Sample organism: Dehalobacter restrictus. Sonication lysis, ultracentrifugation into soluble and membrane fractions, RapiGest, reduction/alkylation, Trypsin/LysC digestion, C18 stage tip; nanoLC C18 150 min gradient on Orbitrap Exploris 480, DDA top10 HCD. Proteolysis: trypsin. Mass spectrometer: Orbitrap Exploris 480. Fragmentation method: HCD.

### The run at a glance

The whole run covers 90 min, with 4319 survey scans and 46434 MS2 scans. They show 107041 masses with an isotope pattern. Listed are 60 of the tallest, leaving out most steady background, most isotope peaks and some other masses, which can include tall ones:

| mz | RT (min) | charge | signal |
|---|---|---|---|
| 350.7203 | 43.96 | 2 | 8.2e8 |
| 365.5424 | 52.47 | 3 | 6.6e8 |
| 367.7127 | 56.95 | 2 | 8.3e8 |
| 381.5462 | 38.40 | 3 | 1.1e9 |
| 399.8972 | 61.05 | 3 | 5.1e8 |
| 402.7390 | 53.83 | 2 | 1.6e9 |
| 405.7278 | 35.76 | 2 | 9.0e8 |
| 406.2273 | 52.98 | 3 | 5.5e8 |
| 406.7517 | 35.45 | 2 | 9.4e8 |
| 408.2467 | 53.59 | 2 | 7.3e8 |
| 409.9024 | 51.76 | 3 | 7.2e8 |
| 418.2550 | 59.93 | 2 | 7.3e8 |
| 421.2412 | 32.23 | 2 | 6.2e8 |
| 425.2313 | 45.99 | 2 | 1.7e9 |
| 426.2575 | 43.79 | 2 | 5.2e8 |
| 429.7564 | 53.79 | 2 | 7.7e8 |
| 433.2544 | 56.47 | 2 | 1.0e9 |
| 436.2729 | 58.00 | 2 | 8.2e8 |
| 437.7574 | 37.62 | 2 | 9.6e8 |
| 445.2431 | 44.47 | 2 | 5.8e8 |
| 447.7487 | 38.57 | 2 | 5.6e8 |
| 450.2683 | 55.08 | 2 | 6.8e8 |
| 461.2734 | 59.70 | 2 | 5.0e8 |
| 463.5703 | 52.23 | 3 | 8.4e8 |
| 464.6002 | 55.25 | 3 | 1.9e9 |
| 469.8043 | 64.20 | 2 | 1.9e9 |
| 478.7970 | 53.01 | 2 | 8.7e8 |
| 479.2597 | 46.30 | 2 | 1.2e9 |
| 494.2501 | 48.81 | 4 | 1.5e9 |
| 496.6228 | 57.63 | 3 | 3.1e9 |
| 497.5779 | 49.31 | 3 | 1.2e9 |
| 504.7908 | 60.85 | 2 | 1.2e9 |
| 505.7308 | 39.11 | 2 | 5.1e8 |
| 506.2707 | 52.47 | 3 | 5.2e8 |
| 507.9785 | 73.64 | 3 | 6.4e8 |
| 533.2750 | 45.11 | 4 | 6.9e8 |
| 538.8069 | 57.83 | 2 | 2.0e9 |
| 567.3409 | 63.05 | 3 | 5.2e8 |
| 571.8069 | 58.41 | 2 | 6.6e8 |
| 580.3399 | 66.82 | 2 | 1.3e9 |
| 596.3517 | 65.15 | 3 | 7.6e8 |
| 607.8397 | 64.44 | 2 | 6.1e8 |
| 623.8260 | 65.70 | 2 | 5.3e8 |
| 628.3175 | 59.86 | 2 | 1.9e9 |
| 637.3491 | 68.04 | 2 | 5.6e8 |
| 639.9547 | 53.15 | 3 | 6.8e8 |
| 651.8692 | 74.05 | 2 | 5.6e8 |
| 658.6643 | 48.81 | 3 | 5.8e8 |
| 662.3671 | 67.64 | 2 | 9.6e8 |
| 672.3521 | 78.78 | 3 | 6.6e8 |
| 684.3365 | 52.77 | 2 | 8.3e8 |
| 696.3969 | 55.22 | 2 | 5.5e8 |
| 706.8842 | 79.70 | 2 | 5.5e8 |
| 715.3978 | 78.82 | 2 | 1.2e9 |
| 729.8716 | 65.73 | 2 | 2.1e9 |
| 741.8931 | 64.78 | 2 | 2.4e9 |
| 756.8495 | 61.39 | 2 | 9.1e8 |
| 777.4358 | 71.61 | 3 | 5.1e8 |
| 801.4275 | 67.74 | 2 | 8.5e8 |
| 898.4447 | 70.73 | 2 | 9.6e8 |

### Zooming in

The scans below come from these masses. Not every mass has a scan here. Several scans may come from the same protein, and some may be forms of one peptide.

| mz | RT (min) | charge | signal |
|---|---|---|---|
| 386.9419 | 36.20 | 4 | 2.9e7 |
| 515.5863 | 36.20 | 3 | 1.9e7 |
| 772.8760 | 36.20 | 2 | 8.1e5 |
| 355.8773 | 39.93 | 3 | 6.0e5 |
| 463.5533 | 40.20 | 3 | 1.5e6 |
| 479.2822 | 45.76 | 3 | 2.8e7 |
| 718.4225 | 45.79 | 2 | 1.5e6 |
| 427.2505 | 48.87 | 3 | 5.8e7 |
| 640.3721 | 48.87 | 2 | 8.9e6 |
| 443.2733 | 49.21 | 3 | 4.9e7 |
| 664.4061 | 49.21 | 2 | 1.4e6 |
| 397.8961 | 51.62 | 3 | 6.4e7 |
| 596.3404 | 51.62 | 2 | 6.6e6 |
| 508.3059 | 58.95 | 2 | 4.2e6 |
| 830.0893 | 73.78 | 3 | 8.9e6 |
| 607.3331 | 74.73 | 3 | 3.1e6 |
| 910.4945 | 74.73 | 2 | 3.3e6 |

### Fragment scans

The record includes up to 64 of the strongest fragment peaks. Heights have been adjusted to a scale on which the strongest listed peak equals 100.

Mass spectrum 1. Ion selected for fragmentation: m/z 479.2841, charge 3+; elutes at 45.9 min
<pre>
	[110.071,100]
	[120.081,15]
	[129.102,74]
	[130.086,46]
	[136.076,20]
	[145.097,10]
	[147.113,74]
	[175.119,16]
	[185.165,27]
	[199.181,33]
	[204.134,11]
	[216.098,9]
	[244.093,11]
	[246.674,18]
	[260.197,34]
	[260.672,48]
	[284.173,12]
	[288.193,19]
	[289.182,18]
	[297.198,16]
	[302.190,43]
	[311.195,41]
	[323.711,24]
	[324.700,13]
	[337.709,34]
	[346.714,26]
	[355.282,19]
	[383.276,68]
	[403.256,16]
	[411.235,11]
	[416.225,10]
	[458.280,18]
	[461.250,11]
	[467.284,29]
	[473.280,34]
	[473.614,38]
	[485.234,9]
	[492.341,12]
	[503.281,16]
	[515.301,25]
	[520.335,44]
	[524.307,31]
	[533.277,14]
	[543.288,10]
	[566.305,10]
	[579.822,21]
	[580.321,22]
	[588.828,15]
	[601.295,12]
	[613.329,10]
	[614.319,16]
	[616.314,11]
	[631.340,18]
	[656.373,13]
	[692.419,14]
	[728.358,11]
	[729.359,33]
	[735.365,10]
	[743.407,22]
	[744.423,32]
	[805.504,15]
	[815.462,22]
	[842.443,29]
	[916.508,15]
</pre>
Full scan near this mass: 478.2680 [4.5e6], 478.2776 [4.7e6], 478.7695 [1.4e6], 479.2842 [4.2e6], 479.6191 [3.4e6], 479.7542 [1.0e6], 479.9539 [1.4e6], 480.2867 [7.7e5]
Fragment matches: {"110.071": "H immonium", "129.102": "y1-H2O+", "147.113": "y1+", "383.276": "b3+", "260.672": "b4++", "130.086": "y1-NH3+", "520.335": "b4+", "302.190": "b5-H2O++", "311.195": "b5++", "473.614": "parent-H2O+++ M+1", "473.280": "parent-H2O+++", "260.197": "y2+", "337.709": "b6-H2O++", "744.423": "y6+", "524.307": "b9++", "467.284": "b8++", "346.714": "b6++", "515.301": "b9-H2O++", "580.321": "b10-H2O++ M+1", "815.462": "y7+", "579.822": "b10-H2O++", "355.282": "a3+", "631.340": "y5+", "458.280": "b8-H2O++", "614.319": "y5-NH3+", "403.256": "b7++", "503.281": "y4+", "916.508": "y8+", "805.504": "b7+", "588.828": "b10++", "692.419": "b6+", "492.341": "a4+", "244.093": "int(NE)", "613.329": "y5-H2O+", "216.098": "int(NE-CO)", "485.234": "int(LQNE)"}
Candidate: RIIHTALQNELK (prob. 99%)

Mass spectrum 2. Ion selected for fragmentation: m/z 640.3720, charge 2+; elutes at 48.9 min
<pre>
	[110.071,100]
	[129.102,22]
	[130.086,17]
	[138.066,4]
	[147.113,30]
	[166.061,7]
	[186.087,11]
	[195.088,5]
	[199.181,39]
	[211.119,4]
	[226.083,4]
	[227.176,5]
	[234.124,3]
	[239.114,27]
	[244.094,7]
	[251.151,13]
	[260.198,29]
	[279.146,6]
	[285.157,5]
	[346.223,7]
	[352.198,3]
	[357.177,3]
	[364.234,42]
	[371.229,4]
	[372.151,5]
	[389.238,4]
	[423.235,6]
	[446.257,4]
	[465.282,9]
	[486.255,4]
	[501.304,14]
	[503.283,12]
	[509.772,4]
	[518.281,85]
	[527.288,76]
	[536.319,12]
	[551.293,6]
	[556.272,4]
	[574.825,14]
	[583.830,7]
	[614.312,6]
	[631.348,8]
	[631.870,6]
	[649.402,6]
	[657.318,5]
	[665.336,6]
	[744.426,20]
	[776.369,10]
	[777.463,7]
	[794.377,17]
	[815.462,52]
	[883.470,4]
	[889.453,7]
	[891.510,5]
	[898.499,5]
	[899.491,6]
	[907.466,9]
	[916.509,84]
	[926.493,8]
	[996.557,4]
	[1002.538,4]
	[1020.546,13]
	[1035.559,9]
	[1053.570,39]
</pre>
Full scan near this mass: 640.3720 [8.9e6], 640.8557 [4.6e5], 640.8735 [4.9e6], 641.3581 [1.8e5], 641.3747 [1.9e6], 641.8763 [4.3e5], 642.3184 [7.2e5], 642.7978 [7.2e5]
Compared with scan 1, this peptide measures about 156.10 Da lighter. The peaks in common include that scan's y1+, y2+, y4+, y6+, y7+ and y8+. Shifted by that mass, divided by the ion's charge: scan 1's b3+ to 227.176 (b2+ here), b4+ to 364.234 (b3+ here), b6+ to 536.319 (b5+ here), b7+ to 649.402 (b6+ here), b9++ to 446.257 (b8++ here).
Fragment matches: {"110.071": "H immonium", "518.281": "y9-H2O++", "916.509": "y8+", "527.288": "y9++", "815.462": "y7+", "364.234": "b3+", "199.181": "a2+", "1053.570": "y9+", "147.113": "y1+", "260.198": "y2+", "239.114": "int(HT)", "129.102": "y1-H2O+", "744.426": "y6+", "130.086": "y1-NH3+", "574.825": "y10-H2O++", "251.151": "int(IH)", "1020.546": "b9+", "503.283": "y4+", "536.319": "b5+", "465.282": "b4+", "1035.559": "y9-H2O+", "777.463": "b7+", "346.223": "b3-H2O+", "583.830": "y10++", "244.094": "int(NE)", "649.402": "b6+", "899.491": "y8-NH3+", "423.235": "int(IHTA)", "614.312": "y5-NH3+", "898.499": "y8-H2O+", "227.176": "b2+", "891.510": "b8+", "372.151": "int(QNE)", "389.238": "y3+", "371.229": "y3-H2O+", "226.083": "int(NE-H2O)", "1002.538": "b9-H2O+", "211.119": "int(HT-CO)", "446.257": "b8++", "486.255": "y4-NH3+", "352.198": "int(IHT)", "357.177": "int(NEL)"}
Candidate: IIHTALQNELK (prob. 99%)

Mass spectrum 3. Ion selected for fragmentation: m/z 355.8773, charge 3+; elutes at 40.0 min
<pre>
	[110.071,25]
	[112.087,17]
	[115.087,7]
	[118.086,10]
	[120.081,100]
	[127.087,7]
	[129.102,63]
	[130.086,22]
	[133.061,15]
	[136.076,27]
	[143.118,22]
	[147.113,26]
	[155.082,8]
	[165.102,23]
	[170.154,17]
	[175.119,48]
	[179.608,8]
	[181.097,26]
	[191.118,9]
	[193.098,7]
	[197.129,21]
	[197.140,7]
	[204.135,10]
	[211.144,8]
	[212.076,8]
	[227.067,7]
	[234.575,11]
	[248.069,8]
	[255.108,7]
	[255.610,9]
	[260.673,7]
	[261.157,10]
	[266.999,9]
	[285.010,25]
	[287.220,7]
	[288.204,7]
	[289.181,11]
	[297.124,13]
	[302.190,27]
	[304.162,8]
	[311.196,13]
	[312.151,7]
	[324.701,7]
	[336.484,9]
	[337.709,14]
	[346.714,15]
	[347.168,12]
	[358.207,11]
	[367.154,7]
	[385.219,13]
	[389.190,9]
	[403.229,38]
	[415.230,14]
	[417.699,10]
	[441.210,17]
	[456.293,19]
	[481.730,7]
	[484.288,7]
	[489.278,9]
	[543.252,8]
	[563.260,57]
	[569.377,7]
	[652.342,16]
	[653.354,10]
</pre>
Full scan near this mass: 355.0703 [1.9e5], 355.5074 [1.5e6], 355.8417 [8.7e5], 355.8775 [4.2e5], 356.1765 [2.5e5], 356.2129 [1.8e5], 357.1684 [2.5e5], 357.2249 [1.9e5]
Fragment matches: {"302.190": "b5-H2O++", "110.071": "H immonium", "112.087": "R-NH3 immonium", "346.714": "b6++", "133.061": "y1+", "337.709": "b6-H2O++", "311.196": "b5++", "127.087": "b2-NH3++", "260.673": "b4++"}
Candidate: RIIHTALQN (prob. 45%)

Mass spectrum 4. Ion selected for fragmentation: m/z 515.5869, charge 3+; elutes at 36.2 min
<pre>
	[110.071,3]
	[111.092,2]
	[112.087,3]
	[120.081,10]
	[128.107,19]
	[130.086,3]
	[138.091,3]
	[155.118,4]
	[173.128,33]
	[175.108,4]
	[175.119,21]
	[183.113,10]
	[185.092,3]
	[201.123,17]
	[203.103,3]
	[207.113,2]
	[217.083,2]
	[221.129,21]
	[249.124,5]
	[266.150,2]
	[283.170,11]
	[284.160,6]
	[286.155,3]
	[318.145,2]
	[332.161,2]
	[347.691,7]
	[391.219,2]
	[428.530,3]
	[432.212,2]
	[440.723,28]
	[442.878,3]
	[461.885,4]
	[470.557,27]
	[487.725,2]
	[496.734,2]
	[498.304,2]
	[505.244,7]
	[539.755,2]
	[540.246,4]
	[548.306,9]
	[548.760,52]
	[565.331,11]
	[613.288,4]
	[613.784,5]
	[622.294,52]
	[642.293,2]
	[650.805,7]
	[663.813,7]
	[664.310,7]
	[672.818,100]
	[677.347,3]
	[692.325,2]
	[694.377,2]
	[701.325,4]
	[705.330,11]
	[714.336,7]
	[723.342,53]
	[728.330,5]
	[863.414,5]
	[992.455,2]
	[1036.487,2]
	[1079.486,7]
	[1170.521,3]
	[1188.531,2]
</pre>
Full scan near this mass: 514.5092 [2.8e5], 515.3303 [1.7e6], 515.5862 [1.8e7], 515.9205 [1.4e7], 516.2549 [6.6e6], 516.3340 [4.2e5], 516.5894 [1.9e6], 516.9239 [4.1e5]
Fragment matches: {"672.818": "y11++", "723.342": "y12++", "548.760": "y9++", "622.294": "y10++", "173.128": "a2+", "440.723": "y7++", "175.119": "y1+", "221.129": "int(TF-CO)", "201.123": "b2+", "283.170": "y4++", "565.331": "y4+", "120.081": "F immonium", "183.113": "b2-H2O+", "548.306": "y4-NH3+", "347.691": "y5++", "1079.486": "y9-NH3+", "714.336": "y12-H2O++", "664.310": "y11-NH3++", "505.244": "y8++", "663.813": "y11-H2O++", "284.160": "b3-H2O+", "863.414": "y7-NH3+", "249.124": "int(TF)", "613.784": "y10-NH3++", "540.246": "y9-NH3++", "175.108": "int(TT-CO)", "613.288": "y10-H2O++", "203.103": "int(TT)", "112.087": "R-NH3 immonium", "185.092": "int(TT-H2O)", "677.347": "y5-NH3+", "110.071": "H immonium", "992.455": "y8-NH3+", "432.212": "y7-NH3++", "496.734": "y8-NH3++", "694.377": "y5+", "539.755": "y9-H2O++", "217.083": "int(SE)", "391.219": "int(PHR)"}
Candidate: VTTFSEGEEPHRR (prob. 99%)

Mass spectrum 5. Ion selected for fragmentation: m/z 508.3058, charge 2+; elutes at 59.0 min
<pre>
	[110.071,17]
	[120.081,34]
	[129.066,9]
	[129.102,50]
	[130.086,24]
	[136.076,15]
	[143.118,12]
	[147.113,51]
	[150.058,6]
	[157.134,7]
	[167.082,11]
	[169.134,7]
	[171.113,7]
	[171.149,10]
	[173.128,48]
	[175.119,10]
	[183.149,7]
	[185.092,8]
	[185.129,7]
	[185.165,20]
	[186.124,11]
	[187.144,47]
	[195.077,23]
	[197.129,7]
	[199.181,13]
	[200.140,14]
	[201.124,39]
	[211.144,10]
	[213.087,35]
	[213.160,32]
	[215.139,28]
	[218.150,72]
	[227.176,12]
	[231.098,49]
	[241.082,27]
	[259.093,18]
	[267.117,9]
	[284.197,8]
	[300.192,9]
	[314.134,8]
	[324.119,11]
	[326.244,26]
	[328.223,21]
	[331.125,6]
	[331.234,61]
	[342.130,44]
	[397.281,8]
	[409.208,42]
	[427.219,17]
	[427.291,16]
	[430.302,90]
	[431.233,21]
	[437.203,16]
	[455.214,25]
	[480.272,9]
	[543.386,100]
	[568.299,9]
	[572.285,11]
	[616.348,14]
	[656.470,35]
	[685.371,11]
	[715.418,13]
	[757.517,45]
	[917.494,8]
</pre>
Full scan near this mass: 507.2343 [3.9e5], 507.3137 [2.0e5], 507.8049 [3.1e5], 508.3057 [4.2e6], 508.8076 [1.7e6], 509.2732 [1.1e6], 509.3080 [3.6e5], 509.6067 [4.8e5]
Fragment matches: {"543.386": "y5+", "430.302": "y4+", "218.150": "y2+", "331.234": "y3+", "147.113": "y1+", "129.102": "y1-H2O+", "231.098": "a2+", "187.144": "int(TL-CO)", "757.517": "y7+", "342.130": "b3-H2O+", "201.124": "y2-NH3+", "656.470": "y6+", "213.160": "int(IV)", "215.139": "int(TL)", "241.082": "b2-H2O+", "326.244": "int(LIV)", "455.214": "b4-H2O+", "130.086": "y1-NH3+", "328.223": "int(TLI)", "185.165": "int(IV-CO)", "259.093": "b2+", "427.291": "int(TLIV)", "200.140": "y2-H2O+", "199.181": "int(LI-CO)", "227.176": "int(LI)", "685.371": "b6+", "568.299": "b5-H2O+", "284.197": "int(VLA)", "397.281": "int(IVLA)", "185.129": "int(LA)", "157.134": "int(LA-CO)", "197.129": "int(TL-H2O)"}
Candidate: EETLIVLAK (prob. 99%)

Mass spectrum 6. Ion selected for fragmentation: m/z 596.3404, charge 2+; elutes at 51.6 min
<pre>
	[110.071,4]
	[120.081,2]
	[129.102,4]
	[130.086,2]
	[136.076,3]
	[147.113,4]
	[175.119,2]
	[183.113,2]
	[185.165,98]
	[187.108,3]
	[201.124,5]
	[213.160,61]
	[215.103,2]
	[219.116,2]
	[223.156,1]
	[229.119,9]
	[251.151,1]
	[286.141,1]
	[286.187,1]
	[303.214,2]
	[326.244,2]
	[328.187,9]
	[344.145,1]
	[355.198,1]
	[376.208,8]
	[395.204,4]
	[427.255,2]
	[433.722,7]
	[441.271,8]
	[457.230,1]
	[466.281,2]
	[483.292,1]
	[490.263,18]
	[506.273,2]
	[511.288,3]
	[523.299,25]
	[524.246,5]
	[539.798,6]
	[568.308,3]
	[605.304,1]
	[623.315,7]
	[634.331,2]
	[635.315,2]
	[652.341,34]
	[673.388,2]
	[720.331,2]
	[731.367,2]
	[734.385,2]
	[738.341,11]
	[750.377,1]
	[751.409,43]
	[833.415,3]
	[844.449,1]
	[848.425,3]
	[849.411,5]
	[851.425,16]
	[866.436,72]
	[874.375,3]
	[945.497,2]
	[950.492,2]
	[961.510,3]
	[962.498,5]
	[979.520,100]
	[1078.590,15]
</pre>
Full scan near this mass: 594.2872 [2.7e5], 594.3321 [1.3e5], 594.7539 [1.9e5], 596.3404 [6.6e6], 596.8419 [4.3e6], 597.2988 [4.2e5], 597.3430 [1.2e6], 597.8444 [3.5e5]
Fragment matches: {"979.520": "y8+", "185.165": "a2+", "866.436": "y7+", "213.160": "b2+", "751.409": "y6+", "652.341": "y5+", "523.299": "y4+", "490.263": "y8++", "1078.590": "y9+", "229.119": "int(ID)", "328.187": "int(VID)", "376.208": "y6++", "441.271": "b4+", "433.722": "y7++", "539.798": "y9++", "849.411": "y7-NH3+", "962.498": "y8-NH3+", "201.124": "int(ID-CO)", "129.102": "y1-H2O+", "147.113": "y1+", "961.510": "y8-H2O+", "136.076": "Y immonium", "848.425": "y7-H2O+", "187.108": "int(DV-CO)", "506.273": "y4-NH3+", "326.244": "b3+", "130.086": "y1-NH3+", "635.315": "y5-NH3+", "427.255": "int(VIDV)", "303.214": "y2+", "634.331": "y5-H2O+", "215.103": "int(DV)", "734.385": "y6-NH3+", "466.281": "y3+", "286.187": "y2-NH3+", "344.145": "int(DVE)", "457.230": "int(IDVE)", "286.141": "int(VEG)"}
Candidate: IVIDVEGYRK (prob. 99%)

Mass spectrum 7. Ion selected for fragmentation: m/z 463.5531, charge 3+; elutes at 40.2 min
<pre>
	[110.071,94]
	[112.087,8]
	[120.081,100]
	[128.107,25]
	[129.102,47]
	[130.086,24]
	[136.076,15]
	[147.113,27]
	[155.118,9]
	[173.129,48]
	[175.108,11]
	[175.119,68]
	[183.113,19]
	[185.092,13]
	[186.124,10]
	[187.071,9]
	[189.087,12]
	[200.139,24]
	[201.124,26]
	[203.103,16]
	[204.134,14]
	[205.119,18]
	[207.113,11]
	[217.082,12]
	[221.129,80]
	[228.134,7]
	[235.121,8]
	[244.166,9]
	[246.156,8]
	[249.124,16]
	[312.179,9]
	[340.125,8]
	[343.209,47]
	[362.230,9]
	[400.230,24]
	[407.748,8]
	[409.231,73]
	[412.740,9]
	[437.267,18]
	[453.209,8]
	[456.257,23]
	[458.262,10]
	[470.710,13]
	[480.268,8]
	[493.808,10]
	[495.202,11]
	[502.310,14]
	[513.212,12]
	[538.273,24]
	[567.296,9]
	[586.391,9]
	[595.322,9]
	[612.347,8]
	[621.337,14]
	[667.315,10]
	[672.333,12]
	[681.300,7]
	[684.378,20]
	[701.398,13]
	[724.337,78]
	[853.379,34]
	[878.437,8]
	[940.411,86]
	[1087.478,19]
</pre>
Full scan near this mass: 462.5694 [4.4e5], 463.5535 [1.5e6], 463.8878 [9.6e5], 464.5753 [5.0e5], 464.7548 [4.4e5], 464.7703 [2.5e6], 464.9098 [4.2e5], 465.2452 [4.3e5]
Compared with scan 4, the neutral mass is about 156.10 Da lighter. The peaks in common include scan 4's b2+ and y1+. Moved by the same mass, divided by the ion's charge: that scan's y4+ to 409.231 (y3+ here), y4++ to 205.119 (y3++ here), y5+ to 538.273 (y4+ here), y9++ to 470.710 (y8++ here).
Fragment matches: {"120.081": "F immonium", "110.071": "H immonium", "940.411": "y8+", "221.129": "int(TF-CO)", "724.337": "y6+", "409.231": "y3+", "175.119": "y1+", "173.129": "a2+", "853.379": "y7+", "201.124": "b2+", "538.273": "y4+", "183.113": "b2-H2O+", "1087.478": "y9+", "205.119": "y3++", "249.124": "int(TF)", "203.103": "int(TT)", "470.710": "y8++", "185.092": "int(TT-H2O)", "189.087": "int(SE-CO)", "217.082": "int(SE)", "175.108": "int(TT-CO)", "667.315": "y5+", "312.179": "y2+", "187.071": "int(EG)", "235.121": "int(PH)", "112.087": "R-NH3 immonium"}
Candidate: VTTFSEGEEPHR (prob. 99%)

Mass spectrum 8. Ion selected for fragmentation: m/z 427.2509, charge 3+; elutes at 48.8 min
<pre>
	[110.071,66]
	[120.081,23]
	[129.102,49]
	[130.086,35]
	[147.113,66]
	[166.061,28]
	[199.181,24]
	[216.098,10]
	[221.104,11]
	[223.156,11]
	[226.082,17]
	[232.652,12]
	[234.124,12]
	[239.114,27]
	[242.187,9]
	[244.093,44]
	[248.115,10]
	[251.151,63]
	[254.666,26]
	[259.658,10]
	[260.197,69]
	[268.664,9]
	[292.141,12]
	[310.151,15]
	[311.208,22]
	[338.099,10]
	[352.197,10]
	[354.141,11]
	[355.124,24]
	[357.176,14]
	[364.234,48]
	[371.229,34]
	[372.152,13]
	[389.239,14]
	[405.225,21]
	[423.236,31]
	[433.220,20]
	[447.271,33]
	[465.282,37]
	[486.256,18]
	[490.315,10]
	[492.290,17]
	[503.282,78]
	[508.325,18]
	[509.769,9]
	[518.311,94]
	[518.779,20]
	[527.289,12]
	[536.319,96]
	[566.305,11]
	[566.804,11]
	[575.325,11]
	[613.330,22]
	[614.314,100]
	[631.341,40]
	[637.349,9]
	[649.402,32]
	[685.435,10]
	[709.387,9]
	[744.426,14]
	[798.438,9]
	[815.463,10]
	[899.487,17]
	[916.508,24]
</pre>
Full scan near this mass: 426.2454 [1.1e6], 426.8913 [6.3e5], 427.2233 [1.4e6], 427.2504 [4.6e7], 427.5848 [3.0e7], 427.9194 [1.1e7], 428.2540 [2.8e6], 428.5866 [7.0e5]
Same neutral mass as scan 2, in a different charge state and at about the same time. Recurring here: that scan's y1+, y2+, y3+, y4+, y6+, y7+, y8+ and y9++.
Fragment matches: {"614.314": "y5-NH3+", "536.319": "b5+", "518.311": "b5-H2O+", "503.282": "y4+", "260.197": "y2+", "110.071": "H immonium", "147.113": "y1+", "251.151": "int(IH)", "129.102": "y1-H2O+", "364.234": "b3+", "244.093": "int(NE)", "631.341": "y5+", "465.282": "b4+", "130.086": "y1-NH3+", "371.229": "y3-H2O+", "447.271": "b4-H2O+", "649.402": "b6+", "423.236": "int(IHTA)", "239.114": "int(HT)", "199.181": "a2+", "916.508": "y8+", "613.330": "y5-H2O+", "518.779": "y9-NH3++", "508.325": "a5+", "486.256": "y4-NH3+", "226.082": "int(NE-H2O)", "899.487": "y8-NH3+", "310.151": "int(HTA)", "357.176": "int(NEL)", "744.426": "y6+", "389.239": "y3+", "372.152": "int(QNE)", "292.141": "int(HTA-H2O)", "527.289": "y9++", "223.156": "int(IH-CO)", "221.104": "int(HT-H2O)", "354.141": "int(QNE-H2O)", "815.463": "y7+", "259.658": "b5-H2O++", "352.197": "int(IHT)", "216.098": "int(NE-CO)", "798.438": "y7-NH3+", "268.664": "b5++", "242.187": "y2-H2O+"}
Candidate: IIHTALQNELK (prob. 99%)

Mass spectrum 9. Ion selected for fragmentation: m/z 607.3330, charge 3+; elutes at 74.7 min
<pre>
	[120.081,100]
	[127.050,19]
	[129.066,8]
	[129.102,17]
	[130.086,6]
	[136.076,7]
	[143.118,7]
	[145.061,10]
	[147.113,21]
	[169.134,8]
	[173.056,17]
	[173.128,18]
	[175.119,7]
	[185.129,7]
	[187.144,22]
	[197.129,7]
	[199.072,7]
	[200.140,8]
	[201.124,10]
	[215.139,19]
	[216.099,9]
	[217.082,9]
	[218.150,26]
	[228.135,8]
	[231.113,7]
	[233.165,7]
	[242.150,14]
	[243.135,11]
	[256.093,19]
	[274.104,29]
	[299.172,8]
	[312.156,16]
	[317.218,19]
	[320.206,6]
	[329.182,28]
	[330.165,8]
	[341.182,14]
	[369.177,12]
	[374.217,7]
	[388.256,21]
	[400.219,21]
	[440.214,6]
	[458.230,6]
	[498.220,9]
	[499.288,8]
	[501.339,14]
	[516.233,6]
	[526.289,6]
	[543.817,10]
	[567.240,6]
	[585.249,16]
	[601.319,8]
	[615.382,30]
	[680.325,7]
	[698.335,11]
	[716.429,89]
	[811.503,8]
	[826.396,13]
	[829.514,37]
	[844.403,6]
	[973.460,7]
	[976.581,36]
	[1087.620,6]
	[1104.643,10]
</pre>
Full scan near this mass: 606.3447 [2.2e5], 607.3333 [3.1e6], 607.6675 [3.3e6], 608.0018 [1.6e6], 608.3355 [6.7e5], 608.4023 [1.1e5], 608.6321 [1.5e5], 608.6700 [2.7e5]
Fragment matches: {"120.081": "F immonium", "716.429": "y7+", "829.514": "y8+", "976.581": "y9+", "615.382": "y6+", "274.104": "b3+", "329.182": "int(SIQ)", "218.150": "y2+", "187.144": "int(TL-CO)", "400.219": "int(TNLA)", "147.113": "y1+", "388.256": "y4+", "256.093": "b3-H2O+", "215.139": "int(TL)", "317.218": "y3+", "129.102": "y1-H2O+", "173.056": "b2+", "585.249": "b6-H2O+", "312.156": "int(DTL-H2O)", "501.339": "y5+", "242.150": "int(IQ)", "826.396": "b8-H2O+", "369.177": "b4-H2O+", "698.335": "b7-H2O+", "243.135": "int(LE)", "543.817": "y10-H2O++", "201.124": "y2-NH3+", "145.061": "a2+", "1104.643": "y10+", "217.082": "int(DT)", "216.099": "int(TN)", "498.220": "b5-H2O+", "299.172": "int(NLA)", "228.135": "int(NL)", "811.503": "y8-H2O+", "200.140": "y2-H2O+", "330.165": "int(DTL)", "197.129": "int(TL-H2O)", "973.460": "b9-H2O+", "199.072": "int(DT-H2O)", "185.129": "int(LA)", "130.086": "y1-NH3+", "1087.620": "y10-NH3+", "516.233": "b5+", "844.403": "b8+"}
Candidate: GDTLESIQFLTNLAVAK (prob. 99%)

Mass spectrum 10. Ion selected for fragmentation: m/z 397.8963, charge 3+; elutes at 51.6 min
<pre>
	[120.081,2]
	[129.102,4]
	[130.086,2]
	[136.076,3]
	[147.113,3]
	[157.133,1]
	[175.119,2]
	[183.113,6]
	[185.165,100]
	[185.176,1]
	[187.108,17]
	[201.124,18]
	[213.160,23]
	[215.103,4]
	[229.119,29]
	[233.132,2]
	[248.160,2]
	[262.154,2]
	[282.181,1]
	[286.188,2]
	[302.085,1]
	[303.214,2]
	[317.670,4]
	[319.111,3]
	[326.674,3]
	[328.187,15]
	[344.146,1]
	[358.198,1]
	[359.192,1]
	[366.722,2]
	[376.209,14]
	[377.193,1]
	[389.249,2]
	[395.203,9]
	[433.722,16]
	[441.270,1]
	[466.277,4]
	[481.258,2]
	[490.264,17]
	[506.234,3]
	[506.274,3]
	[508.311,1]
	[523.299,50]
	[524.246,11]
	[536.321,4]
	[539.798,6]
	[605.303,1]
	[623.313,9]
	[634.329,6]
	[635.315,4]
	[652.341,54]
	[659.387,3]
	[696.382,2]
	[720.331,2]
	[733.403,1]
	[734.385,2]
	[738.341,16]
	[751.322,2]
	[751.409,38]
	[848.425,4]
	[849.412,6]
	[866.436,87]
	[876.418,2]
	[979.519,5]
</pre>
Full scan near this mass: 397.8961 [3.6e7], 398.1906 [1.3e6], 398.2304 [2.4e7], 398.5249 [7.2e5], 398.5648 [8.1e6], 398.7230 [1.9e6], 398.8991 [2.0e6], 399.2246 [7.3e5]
Same neutral mass as scan 6, in a different charge state and at about the same time. Recurring here: scan 6's y5+, y6+, y6++, y7+, y7++, y8+, y8++ and y9++.
Fragment matches: {"185.165": "a2+", "866.436": "y7+", "652.341": "y5+", "523.299": "y4+", "751.409": "y6+", "229.119": "int(ID)", "213.160": "b2+", "201.124": "int(ID-CO)", "490.264": "y8++", "187.108": "int(DV-CO)", "433.722": "y7++", "328.187": "int(VID)", "376.209": "y6++", "849.412": "y7-NH3+", "539.798": "y9++", "634.329": "y5-H2O+", "979.519": "y8+", "848.425": "y7-H2O+", "466.277": "y3+", "215.103": "int(DV)", "317.670": "y5-H2O++", "129.102": "y1-H2O+", "635.315": "y5-NH3+", "506.234": "int(EGYR)", "147.113": "y1+", "506.274": "y4-NH3+", "326.674": "y5++", "136.076": "Y immonium", "481.258": "y8-H2O++", "262.154": "y4++", "303.214": "y2+", "130.086": "y1-NH3+", "734.385": "y6-NH3+", "286.188": "y2-NH3+", "344.146": "int(DVE)", "377.193": "int(GYR)", "441.270": "b4+", "733.403": "y6-H2O+"}
Candidate: IVIDVEGYRK (prob. 99%)

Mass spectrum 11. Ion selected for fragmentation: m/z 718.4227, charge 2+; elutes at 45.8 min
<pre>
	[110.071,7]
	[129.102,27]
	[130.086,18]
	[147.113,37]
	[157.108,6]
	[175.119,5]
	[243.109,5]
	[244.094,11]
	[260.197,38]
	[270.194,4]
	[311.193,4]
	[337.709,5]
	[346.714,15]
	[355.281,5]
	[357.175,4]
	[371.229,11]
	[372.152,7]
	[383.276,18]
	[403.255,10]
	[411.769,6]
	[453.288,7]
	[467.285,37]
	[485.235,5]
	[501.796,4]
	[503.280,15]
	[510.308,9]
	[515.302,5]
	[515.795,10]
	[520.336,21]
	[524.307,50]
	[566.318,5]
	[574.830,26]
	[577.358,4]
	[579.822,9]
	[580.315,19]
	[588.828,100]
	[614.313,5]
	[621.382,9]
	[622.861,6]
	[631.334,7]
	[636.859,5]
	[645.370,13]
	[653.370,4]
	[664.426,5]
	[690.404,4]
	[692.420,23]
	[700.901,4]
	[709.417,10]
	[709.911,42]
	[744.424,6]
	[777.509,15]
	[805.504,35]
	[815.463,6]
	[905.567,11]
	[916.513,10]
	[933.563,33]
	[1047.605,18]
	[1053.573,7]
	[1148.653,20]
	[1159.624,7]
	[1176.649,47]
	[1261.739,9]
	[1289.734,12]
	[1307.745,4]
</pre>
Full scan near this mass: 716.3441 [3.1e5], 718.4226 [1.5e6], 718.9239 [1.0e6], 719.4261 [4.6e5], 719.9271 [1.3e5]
The same neutral mass as scan 1, at another charge and at about the same time. Shared peaks include scan 1's b9++, b10++, y1+, y2+, y4+, y6+, y7+ and y8+.
Fragment matches: {"588.828": "b10++", "524.307": "b9++", "1176.649": "b10+", "709.911": "parent-NH3++", "260.197": "y2+", "467.285": "b8++", "147.113": "y1+", "805.504": "b7+", "933.563": "b8+", "129.102": "y1-H2O+", "574.830": "y10-H2O++", "692.420": "b6+", "520.336": "b4+", "1148.653": "a10+", "580.315": "b10-NH3++", "130.086": "y1-NH3+", "1047.605": "b9+", "383.276": "b3+", "777.509": "a7+", "503.280": "y4+", "346.714": "b6++", "645.370": "b11++", "1289.734": "b11+", "371.229": "y3-H2O+", "905.567": "a8+", "244.094": "int(NE)", "515.795": "b9-NH3++", "709.417": "parent-H2O++", "403.255": "b7++", "916.513": "y8+", "579.822": "b10-H2O++", "621.382": "b5+", "1261.739": "a11+", "1053.573": "y9+", "1159.624": "b10-NH3+", "110.071": "H immonium", "372.152": "int(QNE)", "744.424": "y6+", "815.463": "y7+", "355.281": "a3+", "614.313": "y5-NH3+", "664.426": "a6+", "636.859": "b11-NH3++", "485.235": "int(LQNE)", "243.109": "int(QN)", "515.302": "b9-H2O++", "337.709": "b6-H2O++", "357.175": "int(NEL)", "270.194": "b2+"}
Candidate: RIIHTALQNELK (prob. 99%)

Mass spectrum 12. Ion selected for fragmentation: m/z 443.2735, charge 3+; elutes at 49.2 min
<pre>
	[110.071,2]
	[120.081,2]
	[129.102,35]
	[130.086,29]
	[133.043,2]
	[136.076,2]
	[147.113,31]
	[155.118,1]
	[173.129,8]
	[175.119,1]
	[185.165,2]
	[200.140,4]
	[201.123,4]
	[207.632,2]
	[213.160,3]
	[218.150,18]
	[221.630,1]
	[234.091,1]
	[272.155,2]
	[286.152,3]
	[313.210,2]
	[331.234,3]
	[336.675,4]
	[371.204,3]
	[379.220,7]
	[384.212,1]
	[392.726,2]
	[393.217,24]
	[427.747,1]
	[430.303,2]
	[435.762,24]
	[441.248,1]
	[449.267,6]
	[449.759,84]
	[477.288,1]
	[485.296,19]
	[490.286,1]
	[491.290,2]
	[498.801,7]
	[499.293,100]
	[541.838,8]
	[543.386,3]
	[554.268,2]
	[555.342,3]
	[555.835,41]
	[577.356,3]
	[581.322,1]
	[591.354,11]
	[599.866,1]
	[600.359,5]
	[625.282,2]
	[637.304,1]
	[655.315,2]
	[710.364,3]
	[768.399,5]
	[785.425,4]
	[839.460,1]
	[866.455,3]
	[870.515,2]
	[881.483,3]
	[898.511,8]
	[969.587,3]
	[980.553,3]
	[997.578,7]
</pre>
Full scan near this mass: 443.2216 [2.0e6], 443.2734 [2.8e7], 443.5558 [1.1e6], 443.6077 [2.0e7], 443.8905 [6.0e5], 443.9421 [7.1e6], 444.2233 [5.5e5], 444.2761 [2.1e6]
Against scan 5, the neutral mass is about 312.20 Da heavier. Recurring here: that scan's y1+, y2+, y3+, y4+ and y5+. Moved by the same mass: that scan's b6+ to 997.578 (b8+ here).
Fragment matches: {"499.293": "b8++", "449.759": "b7++", "555.835": "b9++", "129.102": "y1-H2O+", "147.113": "y1+", "130.086": "y1-NH3+", "393.217": "b6++", "218.150": "y2+", "591.354": "b10++", "898.511": "b7+", "997.578": "b8+", "768.399": "b6-NH3+", "200.140": "y2-H2O+", "785.425": "b6+", "336.675": "b5++", "201.123": "y2-NH3+", "286.152": "b4++", "331.234": "y3+", "881.483": "b7-NH3+", "980.553": "b8-NH3+", "213.160": "int(IV)", "577.356": "y10-H2O++", "969.587": "a8+", "543.386": "y5+", "655.315": "b5-NH3+", "430.303": "y4+", "185.165": "int(IV-CO)", "870.515": "a7+", "554.268": "b4-NH3+", "313.210": "b2+", "441.248": "b7-NH3++", "490.286": "b8-H2O++", "221.630": "b3++", "384.212": "b6-H2O++"}
Candidate: RREETLIVLAK (prob. 99%)

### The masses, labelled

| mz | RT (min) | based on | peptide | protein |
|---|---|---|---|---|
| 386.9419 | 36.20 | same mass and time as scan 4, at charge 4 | VTTFSEGEEPHRR | khpB |
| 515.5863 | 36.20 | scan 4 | VTTFSEGEEPHRR | khpB |
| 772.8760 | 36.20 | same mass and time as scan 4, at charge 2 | VTTFSEGEEPHRR | khpB |
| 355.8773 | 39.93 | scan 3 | RIIHTALQN (only a guess) | khpB, if the peptide is right |
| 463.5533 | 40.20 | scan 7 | VTTFSEGEEPHR | khpB |
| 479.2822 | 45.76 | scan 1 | RIIHTALQNELK | khpB |
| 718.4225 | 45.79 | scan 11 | RIIHTALQNELK | khpB |
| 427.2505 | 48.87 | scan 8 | IIHTALQNELK | khpB |
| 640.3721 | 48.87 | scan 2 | IIHTALQNELK | khpB |
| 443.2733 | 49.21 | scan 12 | RREETLIVLAK | khpB |
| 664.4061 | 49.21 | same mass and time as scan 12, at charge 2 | RREETLIVLAK | khpB |
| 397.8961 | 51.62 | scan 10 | IVIDVEGYRK | khpB |
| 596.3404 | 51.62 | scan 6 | IVIDVEGYRK | khpB |
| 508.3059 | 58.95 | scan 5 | EETLIVLAK | khpB |
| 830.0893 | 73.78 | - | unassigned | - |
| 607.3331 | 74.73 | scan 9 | GDTLESIQFLTNLAVAK | khpB |
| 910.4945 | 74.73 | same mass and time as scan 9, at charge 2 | GDTLESIQFLTNLAVAK | khpB |

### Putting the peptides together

- Scans 1, 2, 4, 5, 6, 7, 8, 9, 10, 11 and 12: 8 peptides of RNA-binding protein KhpB (khpB, A0A857DMK8). These scans cover residues 108-124, 132-152 and 176-200 of its 213 residues. Scan 3 may belong here too.